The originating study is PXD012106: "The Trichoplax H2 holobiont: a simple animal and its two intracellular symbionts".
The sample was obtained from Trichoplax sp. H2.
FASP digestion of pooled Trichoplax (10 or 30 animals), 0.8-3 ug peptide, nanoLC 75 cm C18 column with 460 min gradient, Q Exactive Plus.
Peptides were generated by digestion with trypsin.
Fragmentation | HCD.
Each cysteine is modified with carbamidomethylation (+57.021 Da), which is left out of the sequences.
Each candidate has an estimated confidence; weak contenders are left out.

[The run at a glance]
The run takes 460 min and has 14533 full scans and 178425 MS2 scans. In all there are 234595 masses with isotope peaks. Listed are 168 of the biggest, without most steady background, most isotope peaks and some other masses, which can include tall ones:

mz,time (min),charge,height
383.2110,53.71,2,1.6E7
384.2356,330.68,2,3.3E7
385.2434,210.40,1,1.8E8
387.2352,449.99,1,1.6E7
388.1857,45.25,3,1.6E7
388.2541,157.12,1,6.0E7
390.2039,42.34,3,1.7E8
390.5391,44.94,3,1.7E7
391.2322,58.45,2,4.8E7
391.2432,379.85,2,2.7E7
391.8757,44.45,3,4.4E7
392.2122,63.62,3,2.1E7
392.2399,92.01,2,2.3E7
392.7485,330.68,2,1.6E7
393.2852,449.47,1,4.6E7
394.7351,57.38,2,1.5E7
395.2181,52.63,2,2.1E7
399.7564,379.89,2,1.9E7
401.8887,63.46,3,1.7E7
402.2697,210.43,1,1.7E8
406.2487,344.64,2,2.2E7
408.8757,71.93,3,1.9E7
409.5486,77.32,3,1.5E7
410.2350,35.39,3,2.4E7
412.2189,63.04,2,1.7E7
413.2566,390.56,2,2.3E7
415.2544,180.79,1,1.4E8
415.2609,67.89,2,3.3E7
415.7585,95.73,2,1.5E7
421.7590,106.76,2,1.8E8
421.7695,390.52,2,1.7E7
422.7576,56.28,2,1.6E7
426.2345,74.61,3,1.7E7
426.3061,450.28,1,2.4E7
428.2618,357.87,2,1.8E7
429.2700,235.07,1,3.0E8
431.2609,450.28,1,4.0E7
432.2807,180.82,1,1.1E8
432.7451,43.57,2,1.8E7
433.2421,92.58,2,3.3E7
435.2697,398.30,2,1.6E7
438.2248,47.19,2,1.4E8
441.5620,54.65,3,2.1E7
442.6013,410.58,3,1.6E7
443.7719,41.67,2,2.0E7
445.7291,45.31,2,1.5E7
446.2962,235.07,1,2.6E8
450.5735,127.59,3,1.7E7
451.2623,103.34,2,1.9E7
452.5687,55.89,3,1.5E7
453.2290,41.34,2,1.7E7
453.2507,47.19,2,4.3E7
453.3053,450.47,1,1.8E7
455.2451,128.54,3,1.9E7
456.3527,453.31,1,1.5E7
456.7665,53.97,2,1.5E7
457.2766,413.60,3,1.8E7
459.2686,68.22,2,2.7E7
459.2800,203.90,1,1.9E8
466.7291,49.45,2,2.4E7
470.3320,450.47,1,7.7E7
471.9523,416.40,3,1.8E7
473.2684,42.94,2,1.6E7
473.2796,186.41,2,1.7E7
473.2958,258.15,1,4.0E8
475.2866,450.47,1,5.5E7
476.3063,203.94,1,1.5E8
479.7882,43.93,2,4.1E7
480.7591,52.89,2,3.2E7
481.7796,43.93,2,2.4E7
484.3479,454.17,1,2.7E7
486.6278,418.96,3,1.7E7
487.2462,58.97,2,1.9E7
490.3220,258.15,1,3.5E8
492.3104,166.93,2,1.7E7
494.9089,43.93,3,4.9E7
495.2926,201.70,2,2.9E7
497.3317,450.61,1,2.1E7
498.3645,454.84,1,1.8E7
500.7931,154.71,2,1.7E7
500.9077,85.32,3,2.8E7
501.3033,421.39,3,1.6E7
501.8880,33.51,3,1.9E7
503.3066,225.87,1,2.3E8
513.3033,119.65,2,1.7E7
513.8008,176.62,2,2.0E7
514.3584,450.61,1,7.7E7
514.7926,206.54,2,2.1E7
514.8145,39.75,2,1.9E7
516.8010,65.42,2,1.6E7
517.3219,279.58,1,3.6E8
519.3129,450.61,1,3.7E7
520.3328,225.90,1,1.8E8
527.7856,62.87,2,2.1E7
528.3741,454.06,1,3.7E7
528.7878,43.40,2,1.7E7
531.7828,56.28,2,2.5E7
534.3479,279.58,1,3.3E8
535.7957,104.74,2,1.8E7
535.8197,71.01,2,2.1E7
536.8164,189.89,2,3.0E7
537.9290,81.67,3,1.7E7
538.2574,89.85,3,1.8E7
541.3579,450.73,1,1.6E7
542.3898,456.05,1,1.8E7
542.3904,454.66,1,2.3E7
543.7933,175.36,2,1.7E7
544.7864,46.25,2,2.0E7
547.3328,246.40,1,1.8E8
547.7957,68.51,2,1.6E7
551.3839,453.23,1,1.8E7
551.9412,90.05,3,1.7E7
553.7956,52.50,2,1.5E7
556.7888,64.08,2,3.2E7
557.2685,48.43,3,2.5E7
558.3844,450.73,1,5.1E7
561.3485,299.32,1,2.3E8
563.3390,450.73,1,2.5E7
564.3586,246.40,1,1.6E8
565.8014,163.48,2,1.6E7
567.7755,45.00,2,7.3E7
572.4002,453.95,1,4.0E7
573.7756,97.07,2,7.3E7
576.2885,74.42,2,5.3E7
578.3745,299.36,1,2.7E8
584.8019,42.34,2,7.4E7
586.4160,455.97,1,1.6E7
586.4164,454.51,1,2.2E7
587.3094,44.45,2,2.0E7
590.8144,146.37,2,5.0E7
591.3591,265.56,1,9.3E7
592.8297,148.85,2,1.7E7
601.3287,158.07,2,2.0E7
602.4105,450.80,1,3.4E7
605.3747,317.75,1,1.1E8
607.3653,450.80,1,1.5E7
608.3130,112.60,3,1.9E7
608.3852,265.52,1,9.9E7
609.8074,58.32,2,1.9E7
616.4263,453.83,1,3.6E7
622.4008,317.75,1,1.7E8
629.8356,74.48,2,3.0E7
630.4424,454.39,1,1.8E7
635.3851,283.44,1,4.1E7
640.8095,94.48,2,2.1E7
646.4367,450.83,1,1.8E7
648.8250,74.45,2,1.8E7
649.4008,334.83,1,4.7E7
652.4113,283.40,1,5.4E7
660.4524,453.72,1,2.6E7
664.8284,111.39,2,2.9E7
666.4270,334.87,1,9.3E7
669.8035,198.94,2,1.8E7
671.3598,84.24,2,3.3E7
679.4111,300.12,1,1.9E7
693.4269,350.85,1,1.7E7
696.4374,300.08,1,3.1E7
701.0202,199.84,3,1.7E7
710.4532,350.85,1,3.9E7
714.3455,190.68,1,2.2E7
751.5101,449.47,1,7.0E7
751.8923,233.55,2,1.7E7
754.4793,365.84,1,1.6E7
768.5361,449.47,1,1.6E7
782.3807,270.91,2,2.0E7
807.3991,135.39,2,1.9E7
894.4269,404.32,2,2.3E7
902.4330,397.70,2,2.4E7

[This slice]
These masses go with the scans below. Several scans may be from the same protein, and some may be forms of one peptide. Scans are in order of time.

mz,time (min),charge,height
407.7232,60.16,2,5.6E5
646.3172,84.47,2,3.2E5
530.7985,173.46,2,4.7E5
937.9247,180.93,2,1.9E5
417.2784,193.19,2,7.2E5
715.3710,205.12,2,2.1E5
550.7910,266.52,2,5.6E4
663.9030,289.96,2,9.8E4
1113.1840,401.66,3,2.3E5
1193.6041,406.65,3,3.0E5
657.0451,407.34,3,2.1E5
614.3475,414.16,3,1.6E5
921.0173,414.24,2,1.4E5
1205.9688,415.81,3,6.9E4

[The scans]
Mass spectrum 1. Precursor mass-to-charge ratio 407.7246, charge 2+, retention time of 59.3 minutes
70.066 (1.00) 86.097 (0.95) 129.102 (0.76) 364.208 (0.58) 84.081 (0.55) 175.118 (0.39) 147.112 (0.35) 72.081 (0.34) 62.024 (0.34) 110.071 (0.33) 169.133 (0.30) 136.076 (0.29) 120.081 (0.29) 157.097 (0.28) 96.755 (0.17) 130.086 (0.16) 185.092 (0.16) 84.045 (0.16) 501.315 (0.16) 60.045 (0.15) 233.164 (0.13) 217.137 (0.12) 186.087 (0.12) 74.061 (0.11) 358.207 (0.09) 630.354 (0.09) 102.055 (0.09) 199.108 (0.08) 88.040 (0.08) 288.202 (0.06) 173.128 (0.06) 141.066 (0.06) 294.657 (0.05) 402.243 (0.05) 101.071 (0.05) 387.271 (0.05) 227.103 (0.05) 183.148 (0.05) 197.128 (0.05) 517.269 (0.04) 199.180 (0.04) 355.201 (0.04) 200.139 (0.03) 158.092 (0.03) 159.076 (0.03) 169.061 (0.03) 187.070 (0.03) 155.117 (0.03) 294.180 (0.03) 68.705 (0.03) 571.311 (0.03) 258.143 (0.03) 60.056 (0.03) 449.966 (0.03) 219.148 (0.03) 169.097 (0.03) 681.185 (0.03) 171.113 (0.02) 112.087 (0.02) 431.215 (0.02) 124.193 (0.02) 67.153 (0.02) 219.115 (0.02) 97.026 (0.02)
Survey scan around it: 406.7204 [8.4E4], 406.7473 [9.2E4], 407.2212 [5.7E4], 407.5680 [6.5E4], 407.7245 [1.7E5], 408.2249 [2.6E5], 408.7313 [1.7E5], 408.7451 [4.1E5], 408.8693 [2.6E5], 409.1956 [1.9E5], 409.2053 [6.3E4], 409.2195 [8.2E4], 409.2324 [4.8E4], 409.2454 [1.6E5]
Best match: SPENVLR
Certainty: 0.99
From: Armadillo repeat-containing protein 4 (TRIADDRAFT_63243, B3RRF6, Trichoplax adhaerens)
Annotation:
175.118  y1
288.202  y2
387.271  y3
501.315  y4
630.354  y5
364.208  y6++
185.092  b2
158.092  y1-NH3
355.201  y6-H2O++
60.045  a1
157.097  a2
199.108  internal-PE-CO
227.103  internal-PE
70.066  immonium P
72.081  immonium V
84.045  immonium E-H2O
86.097  immonium L/I
102.055  immonium E
112.087  immonium R-NH3

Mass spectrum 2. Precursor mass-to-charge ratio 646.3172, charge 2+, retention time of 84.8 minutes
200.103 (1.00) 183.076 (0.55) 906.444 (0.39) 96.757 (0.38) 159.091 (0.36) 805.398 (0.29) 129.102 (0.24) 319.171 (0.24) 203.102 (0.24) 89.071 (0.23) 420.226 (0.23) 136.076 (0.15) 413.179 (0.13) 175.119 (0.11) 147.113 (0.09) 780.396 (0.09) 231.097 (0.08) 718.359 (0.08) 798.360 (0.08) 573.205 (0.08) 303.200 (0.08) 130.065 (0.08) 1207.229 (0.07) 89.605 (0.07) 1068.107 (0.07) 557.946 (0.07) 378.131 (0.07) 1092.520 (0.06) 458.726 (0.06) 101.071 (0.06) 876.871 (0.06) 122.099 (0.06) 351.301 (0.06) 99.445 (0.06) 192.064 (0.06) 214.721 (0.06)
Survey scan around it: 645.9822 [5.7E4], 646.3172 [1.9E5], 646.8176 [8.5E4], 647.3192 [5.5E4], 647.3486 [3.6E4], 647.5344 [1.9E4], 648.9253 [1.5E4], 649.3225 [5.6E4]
Best match: AQWTSASEGAVGK
Certainty: 0.99
From: Armadillo repeat-containing protein 4 (TRIADDRAFT_63243, B3RRF6, Trichoplax adhaerens)
Annotation:
147.113  y1
303.200  y3
718.359  y8
805.398  y9
906.444  y10
1092.520  y11
200.103  b2
129.102  y1-H2O
183.076  b2-NH3
101.071  immonium Q
159.091  immonium W

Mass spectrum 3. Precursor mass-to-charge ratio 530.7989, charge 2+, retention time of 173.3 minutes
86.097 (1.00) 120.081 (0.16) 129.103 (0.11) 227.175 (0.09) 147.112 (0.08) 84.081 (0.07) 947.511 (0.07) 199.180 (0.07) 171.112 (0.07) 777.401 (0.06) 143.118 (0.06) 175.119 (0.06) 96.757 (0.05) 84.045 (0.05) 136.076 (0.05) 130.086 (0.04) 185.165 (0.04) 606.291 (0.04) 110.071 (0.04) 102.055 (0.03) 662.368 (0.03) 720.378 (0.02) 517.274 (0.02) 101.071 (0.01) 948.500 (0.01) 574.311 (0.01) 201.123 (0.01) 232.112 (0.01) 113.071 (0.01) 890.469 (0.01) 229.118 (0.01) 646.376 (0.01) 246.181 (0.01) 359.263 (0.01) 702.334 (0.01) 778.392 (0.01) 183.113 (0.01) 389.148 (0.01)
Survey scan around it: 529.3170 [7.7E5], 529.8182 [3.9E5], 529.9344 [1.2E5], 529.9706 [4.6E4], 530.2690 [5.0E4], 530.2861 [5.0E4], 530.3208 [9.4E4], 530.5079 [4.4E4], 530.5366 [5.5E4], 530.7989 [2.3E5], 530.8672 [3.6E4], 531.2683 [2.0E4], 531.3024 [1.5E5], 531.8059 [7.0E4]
Best match: IGIDDTSLVK
Certainty: 0.99
From: Armadillo repeat-containing protein 4 (TRIADDRAFT_63243, B3RRF6, Trichoplax adhaerens)
Annotation:
147.112  y1
246.181  y2
359.263  y3
662.368  y6
777.401  y7
890.469  y8
947.511  y9
171.112  b2
702.334  b7
129.103  y1-H2O
130.086  y1-NH3
143.118  a2
183.113  internal-SL-H2O
201.123  internal-SL
229.118  internal-ID
84.081  immonium K-NH3
86.097  immonium L/I

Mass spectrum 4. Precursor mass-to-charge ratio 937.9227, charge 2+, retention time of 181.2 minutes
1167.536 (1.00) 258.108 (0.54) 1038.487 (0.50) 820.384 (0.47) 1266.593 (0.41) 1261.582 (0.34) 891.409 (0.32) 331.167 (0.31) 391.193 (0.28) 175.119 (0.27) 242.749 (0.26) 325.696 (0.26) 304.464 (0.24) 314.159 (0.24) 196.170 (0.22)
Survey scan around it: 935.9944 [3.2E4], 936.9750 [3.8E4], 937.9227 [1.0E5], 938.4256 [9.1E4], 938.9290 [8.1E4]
Best match: STGEAYVEFANTDVSER
Certainty: 0.90
From: RRM domain-containing protein (TRIADDRAFT_29141, B3S5D8, Trichoplax adhaerens)
Annotation:
175.119  y1
391.193  y3
820.384  y7
891.409  y8
1038.487  y9
1167.536  y10
1266.593  y11
258.108  internal-GEA

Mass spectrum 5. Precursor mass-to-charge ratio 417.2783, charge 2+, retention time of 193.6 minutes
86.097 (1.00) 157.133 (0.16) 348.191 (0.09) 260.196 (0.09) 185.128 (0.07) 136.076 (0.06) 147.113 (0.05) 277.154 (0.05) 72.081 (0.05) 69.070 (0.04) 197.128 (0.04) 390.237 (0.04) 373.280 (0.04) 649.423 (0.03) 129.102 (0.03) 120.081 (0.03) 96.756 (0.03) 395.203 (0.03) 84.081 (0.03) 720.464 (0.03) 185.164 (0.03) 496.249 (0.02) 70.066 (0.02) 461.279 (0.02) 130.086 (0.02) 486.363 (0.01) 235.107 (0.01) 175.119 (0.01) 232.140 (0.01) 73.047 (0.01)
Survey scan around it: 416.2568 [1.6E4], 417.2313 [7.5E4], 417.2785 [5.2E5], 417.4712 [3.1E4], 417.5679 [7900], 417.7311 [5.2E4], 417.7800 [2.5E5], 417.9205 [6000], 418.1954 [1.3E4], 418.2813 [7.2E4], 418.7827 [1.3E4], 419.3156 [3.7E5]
Best match: IAYLILK
Certainty: 0.50
Runners-up: IAYIIIK [0.50]
Leucine and isoleucine cannot be told apart here.
From: Armadillo repeat-containing protein 4 (TRIADDRAFT_63243, B3RRF6, Trichoplax adhaerens)
Annotation, assuming the first:
147.113  y1
260.196  y2
373.280  y3
486.363  y4
649.423  y5
720.464  y6
185.128  b2
348.191  b3
461.279  b4
129.102  y1-H2O
130.086  y1-NH3
157.133  a2
235.107  internal-AY
277.154  internal-YL
390.237  internal-YLI
84.081  immonium K-NH3
86.097  immonium L/I
136.076  immonium Y

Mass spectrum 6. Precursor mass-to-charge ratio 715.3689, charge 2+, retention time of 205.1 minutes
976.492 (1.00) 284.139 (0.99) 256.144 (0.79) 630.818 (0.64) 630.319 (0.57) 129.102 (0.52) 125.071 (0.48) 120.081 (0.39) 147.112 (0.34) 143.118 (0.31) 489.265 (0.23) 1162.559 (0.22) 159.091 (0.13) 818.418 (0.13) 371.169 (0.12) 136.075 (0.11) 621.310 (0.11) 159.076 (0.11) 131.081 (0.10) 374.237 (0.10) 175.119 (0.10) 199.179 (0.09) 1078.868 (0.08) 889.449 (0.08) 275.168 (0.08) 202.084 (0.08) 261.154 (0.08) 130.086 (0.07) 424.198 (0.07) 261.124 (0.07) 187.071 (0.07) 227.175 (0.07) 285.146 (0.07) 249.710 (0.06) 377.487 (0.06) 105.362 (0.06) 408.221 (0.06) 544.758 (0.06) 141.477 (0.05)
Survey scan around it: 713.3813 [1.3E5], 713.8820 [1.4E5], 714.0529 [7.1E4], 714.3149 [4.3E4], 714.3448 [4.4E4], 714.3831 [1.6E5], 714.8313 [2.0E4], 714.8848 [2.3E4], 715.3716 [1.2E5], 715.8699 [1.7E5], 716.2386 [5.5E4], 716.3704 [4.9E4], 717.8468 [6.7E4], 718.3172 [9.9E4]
Best match: GLPWSATVEDVQK
Certainty: 0.99
From: RRM domain-containing protein (TRIADDRAFT_29141, B3S5D8, Trichoplax adhaerens)
Annotation:
147.112  y1
275.168  y2
374.237  y3
489.265  y4
818.418  y7
889.449  y8
976.492  y9
1162.559  y10
630.319  y11++
129.102  y1-H2O
130.086  y1-NH3
621.310  y11-H2O++
143.118  a2
371.169  internal-PWS
159.091  immonium W
630.818  y11++ isotope

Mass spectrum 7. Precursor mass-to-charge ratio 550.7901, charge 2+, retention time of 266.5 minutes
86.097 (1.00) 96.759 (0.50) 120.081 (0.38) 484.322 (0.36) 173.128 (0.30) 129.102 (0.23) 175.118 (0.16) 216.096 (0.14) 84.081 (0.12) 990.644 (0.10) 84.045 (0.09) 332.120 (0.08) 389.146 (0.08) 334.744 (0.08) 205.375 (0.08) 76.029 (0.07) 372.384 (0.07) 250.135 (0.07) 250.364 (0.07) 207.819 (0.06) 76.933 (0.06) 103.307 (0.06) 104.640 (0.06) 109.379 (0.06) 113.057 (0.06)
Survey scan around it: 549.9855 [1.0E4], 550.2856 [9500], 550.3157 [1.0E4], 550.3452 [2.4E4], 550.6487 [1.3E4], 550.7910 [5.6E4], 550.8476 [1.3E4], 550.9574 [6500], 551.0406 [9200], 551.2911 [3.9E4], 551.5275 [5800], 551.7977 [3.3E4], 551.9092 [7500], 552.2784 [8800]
Best match: (pyro)-QYGGLDPLVR
Certainty: 0.90
From: Armadillo repeat-containing protein 4 (TRIADDRAFT_63243, B3RRF6, Trichoplax adhaerens)
Annotation:
175.118  y1
484.322  y4
332.120  b3
389.146  b4
84.045  a1
86.097  immonium L/I

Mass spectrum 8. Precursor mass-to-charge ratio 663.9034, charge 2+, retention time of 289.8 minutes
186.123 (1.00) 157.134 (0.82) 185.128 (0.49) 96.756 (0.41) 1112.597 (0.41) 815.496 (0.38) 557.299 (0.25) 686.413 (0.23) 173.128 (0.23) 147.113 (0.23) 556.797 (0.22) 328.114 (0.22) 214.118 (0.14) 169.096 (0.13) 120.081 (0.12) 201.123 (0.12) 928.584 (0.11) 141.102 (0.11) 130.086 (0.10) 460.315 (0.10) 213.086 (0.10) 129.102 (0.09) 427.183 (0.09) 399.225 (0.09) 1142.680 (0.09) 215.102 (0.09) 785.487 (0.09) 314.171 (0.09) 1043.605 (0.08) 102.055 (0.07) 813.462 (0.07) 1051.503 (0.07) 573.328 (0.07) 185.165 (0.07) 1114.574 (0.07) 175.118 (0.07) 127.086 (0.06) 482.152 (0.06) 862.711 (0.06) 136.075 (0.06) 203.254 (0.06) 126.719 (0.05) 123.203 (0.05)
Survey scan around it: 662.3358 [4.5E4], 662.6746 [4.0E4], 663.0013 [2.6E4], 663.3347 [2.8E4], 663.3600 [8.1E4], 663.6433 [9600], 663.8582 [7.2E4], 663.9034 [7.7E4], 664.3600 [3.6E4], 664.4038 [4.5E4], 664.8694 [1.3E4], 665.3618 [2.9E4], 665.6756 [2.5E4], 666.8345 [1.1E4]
Best match: AIVDLGGLQTLVK
Certainty: 0.99
From: Armadillo repeat-containing protein 4 (TRIADDRAFT_63243, B3RRF6, Trichoplax adhaerens)
Annotation:
147.113  y1
460.315  y4
815.496  y8
928.584  y9
1043.605  y10
1142.680  y11
185.128  b2
399.225  b4
129.102  y1-H2O
130.086  y1-NH3
157.134  a2

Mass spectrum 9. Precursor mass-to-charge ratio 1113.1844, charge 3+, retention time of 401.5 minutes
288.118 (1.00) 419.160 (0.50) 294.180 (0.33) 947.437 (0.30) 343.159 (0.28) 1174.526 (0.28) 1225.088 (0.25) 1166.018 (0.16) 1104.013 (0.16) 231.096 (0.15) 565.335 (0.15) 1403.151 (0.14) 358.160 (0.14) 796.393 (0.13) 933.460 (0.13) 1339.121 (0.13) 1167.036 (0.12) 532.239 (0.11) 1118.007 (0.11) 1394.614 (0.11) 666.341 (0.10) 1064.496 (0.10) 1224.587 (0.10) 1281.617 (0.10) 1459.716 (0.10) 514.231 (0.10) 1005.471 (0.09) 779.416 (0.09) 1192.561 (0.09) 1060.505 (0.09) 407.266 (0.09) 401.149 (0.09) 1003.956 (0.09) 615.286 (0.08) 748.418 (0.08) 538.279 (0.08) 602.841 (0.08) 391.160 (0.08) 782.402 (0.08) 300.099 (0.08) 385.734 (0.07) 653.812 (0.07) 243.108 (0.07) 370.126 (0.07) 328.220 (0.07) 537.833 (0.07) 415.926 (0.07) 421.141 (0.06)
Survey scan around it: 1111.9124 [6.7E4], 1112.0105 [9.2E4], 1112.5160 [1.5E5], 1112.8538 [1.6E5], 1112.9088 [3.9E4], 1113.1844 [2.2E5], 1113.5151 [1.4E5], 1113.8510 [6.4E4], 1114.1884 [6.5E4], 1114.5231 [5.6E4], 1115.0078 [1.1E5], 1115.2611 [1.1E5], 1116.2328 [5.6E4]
Best match: TEGMIEDLVNNLNSENQELQMHCASAIFK at M+2
Certainty: 0.85
Runners-up: TEGMIEDLVNN(deam)LNSENQELQMHCASAIFK at M+1 [0.10]
The extra dalton could be deamidation or an isotope peak.
From: Armadillo repeat-containing protein 4 (TRIADDRAFT_63243, B3RRF6, Trichoplax adhaerens)
Annotation, assuming the first:
294.180  y2
407.266  y3
565.335  y5
796.393  y7
933.460  y8
1064.496  y9
1192.561  y10
1003.956  y17++
1060.505  y18++
1174.526  y20++
231.096  b2
288.118  b3
419.160  b4
532.239  b5
1166.018  y20-NH3++
401.149  b4-H2O
514.231  b5-H2O
243.108  internal-NQ
358.160  internal-IED

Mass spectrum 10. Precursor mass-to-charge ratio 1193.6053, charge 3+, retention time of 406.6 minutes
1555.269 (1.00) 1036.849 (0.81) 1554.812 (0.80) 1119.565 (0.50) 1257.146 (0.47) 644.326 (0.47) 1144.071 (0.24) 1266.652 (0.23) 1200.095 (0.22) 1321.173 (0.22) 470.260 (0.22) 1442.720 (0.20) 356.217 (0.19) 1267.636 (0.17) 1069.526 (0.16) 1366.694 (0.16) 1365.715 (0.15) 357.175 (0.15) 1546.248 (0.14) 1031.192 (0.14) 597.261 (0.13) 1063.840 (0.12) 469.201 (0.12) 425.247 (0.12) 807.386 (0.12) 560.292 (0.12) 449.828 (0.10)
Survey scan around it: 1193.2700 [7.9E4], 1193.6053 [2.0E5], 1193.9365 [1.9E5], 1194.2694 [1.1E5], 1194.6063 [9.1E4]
Best match: LEINPQNEQLLTEIAEFTEVFPSKYPAEAEK at M+1
Certainty: 0.30
Runners-up: LEINPQNEQ(deam)LLTEIAEFTEVFPSKYPAEAEK [0.30]; LEINPQN(deam)EQLLTEIAEFTEVFPSKYPAEAEK [0.25]
The extra dalton could be deamidation or an isotope peak.
From: Armadillo repeat-containing protein 4 (TRIADDRAFT_63243, B3RRF6, Trichoplax adhaerens)
Annotation, assuming the first:
644.326  y6
807.386  y7
1119.565  y10
560.292  y10++
1266.652  y11
1365.715  y12
1200.095  y21++
356.217  b3
470.260  b4
1546.248  y27-NH3++
357.175  internal-EIN
469.201  internal-PQNE
597.261  internal-PQNEQ

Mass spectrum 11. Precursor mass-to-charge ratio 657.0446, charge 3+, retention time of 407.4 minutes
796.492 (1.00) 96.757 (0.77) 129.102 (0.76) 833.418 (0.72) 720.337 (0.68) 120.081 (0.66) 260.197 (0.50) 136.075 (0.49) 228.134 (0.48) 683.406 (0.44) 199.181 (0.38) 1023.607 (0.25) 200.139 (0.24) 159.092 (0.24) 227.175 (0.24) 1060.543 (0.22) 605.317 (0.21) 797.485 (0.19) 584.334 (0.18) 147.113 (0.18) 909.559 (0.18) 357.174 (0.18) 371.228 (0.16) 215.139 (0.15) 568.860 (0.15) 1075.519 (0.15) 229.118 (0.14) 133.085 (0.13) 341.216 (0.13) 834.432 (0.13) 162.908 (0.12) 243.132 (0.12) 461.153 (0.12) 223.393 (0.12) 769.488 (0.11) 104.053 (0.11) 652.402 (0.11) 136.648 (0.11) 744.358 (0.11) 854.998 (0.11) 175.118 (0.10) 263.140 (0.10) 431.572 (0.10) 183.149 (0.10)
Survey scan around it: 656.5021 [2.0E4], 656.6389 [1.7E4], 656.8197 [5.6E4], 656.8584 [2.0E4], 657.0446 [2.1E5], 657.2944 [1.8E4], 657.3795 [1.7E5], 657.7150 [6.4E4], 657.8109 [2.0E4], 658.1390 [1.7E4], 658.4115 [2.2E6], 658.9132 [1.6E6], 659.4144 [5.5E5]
Best match: KVGGLEVLINLLDTDEIK
Certainty: 0.99
From: Armadillo repeat-containing protein 4 (TRIADDRAFT_63243, B3RRF6, Trichoplax adhaerens)
Annotation:
147.113  y1
260.197  y2
605.317  y5
720.337  y6
833.418  y7
1060.543  y9
584.334  b6
683.406  b7
796.492  b8
909.559  b9
1023.607  b10
568.860  b11++
129.102  y1-H2O
371.228  y3-H2O
199.181  internal-LI-CO
200.139  internal-IN-CO
215.139  internal-LE-CO
227.175  internal-LI
228.134  internal-IN
229.118  internal-EV
243.132  internal-LE
341.216  internal-LIN
357.174  internal-GGLE
461.153  internal-DTDE

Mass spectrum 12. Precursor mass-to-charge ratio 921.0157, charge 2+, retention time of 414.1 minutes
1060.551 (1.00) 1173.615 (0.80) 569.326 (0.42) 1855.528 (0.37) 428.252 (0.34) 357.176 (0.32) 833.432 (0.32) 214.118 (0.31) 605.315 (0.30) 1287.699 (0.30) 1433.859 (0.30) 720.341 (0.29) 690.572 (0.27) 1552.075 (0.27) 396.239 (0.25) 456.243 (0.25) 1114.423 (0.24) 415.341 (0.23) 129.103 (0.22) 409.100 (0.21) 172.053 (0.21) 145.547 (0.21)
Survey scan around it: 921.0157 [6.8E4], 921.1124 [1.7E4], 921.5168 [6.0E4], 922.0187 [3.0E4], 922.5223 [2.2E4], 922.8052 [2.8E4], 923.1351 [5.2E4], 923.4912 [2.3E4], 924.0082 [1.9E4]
Relative to scan 11, the neutral mass is about 128.10 Da lighter. Shared peaks include scan 11's y5, y6, y7 and y9. Shifted by that mass: that scan's b6 to 456.243 (b5 here).
Best match: VGGLEVLINLLDTDEIK
Certainty: 0.90
From: Armadillo repeat-containing protein 4 (TRIADDRAFT_63243, B3RRF6, Trichoplax adhaerens)
Annotation:
605.315  y5
720.341  y6
833.432  y7
1060.551  y9
214.118  b3
456.243  b5
129.103  a2
428.252  a5
357.176  internal-GGLE

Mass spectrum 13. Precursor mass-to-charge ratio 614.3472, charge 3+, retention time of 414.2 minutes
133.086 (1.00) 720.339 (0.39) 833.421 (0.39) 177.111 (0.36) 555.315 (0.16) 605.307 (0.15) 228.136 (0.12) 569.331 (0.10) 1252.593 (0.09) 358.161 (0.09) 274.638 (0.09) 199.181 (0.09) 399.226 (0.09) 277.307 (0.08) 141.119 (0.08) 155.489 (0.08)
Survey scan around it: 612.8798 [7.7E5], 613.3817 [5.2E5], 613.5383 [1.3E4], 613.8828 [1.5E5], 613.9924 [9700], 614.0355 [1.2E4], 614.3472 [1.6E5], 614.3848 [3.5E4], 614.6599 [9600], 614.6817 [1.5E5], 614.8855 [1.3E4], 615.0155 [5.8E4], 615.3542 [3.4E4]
Same neutral mass as scan 12, at another charge and at about the same time. Shared peaks include scan 12's y5, y6 and y7.
Best match: VGGLEVLINLLDTDEIK
Certainty: 0.90
From: Armadillo repeat-containing protein 4 (TRIADDRAFT_63243, B3RRF6, Trichoplax adhaerens)
Annotation:
605.307  y5
720.339  y6
833.421  y7
555.315  b6
228.136  internal-GGL
358.161  internal-DEI
399.226  internal-GLEV

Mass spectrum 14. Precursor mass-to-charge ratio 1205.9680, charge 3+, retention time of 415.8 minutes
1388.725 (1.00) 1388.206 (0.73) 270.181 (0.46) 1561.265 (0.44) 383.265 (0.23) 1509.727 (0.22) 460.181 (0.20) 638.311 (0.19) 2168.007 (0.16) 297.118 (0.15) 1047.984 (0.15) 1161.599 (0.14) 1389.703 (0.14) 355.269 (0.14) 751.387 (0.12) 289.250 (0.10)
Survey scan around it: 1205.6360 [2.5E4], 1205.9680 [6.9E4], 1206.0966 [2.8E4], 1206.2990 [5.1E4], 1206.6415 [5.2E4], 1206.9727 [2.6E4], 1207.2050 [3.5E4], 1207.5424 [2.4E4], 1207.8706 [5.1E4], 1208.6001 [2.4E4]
Best match: LVGLLTDQPEEVLINVVGALGECAAEHSNQVAIR at M+1
Certainty: 0.60
From: Armadillo repeat-containing protein 4 (TRIADDRAFT_63243, B3RRF6, Trichoplax adhaerens), if the peptide is right
Annotation:
1388.206  y26++
1509.727  y28++
270.181  b3
383.265  b4
355.269  a4

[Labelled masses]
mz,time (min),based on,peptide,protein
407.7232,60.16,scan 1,SPENVLR,Armadillo repeat-containing protein 4 (B3RRF6)
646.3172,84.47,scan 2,AQWTSASEGAVGK,Armadillo repeat-containing protein 4 (B3RRF6)
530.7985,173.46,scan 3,IGIDDTSLVK,Armadillo repeat-containing protein 4 (B3RRF6)
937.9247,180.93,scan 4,STGEAYVEFANTDVSER,RRM domain-containing protein (B3S5D8)
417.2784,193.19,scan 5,IAYLILK (I or L uncertain),Armadillo repeat-containing protein 4 (B3RRF6)
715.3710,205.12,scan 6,GLPWSATVEDVQK,RRM domain-containing protein (B3S5D8)
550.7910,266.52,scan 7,(pyro)-QYGGLDPLVR,Armadillo repeat-containing protein 4 (B3RRF6)
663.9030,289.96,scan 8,AIVDLGGLQTLVK,Armadillo repeat-containing protein 4 (B3RRF6)
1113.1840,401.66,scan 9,TEGMIEDLVNNLNSENQELQMHCASAIFK at M+2,Armadillo repeat-containing protein 4 (B3RRF6)
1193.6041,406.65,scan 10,LEINPQNEQLLTEIAEFTEVFPSKYPAEAEK at M+1 (uncertain),Armadillo repeat-containing protein 4 (B3RRF6)
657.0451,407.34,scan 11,KVGGLEVLINLLDTDEIK,Armadillo repeat-containing protein 4 (B3RRF6)
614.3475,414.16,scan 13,VGGLEVLINLLDTDEIK,Armadillo repeat-containing protein 4 (B3RRF6)
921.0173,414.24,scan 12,VGGLEVLINLLDTDEIK,Armadillo repeat-containing protein 4 (B3RRF6)
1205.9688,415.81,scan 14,LVGLLTDQPEEVLINVVGALGECAAEHSNQVAIR at M+1 (uncertain),"Armadillo repeat-containing protein 4 (B3RRF6), if the peptide is right"

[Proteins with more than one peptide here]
- Scans 1, 2, 3, 5, 7, 8, 9, 10, 11, 12 and 13: 10 peptides of Armadillo repeat-containing protein 4 (TRIADDRAFT_63243, B3RRF6, Trichoplax adhaerens). These scans cover residues 9-52, 151-160, 261-267, 452-469, 490-502, 618-646, 659-668 and 692-698 of its 991 residues. Scan 14 may belong here too.
- Scans 4 and 6: 2 peptides of RRM domain-containing protein (TRIADDRAFT_29141, B3S5D8, Trichoplax adhaerens). These scans cover residues 13-25 and 146-162 of its 339 residues.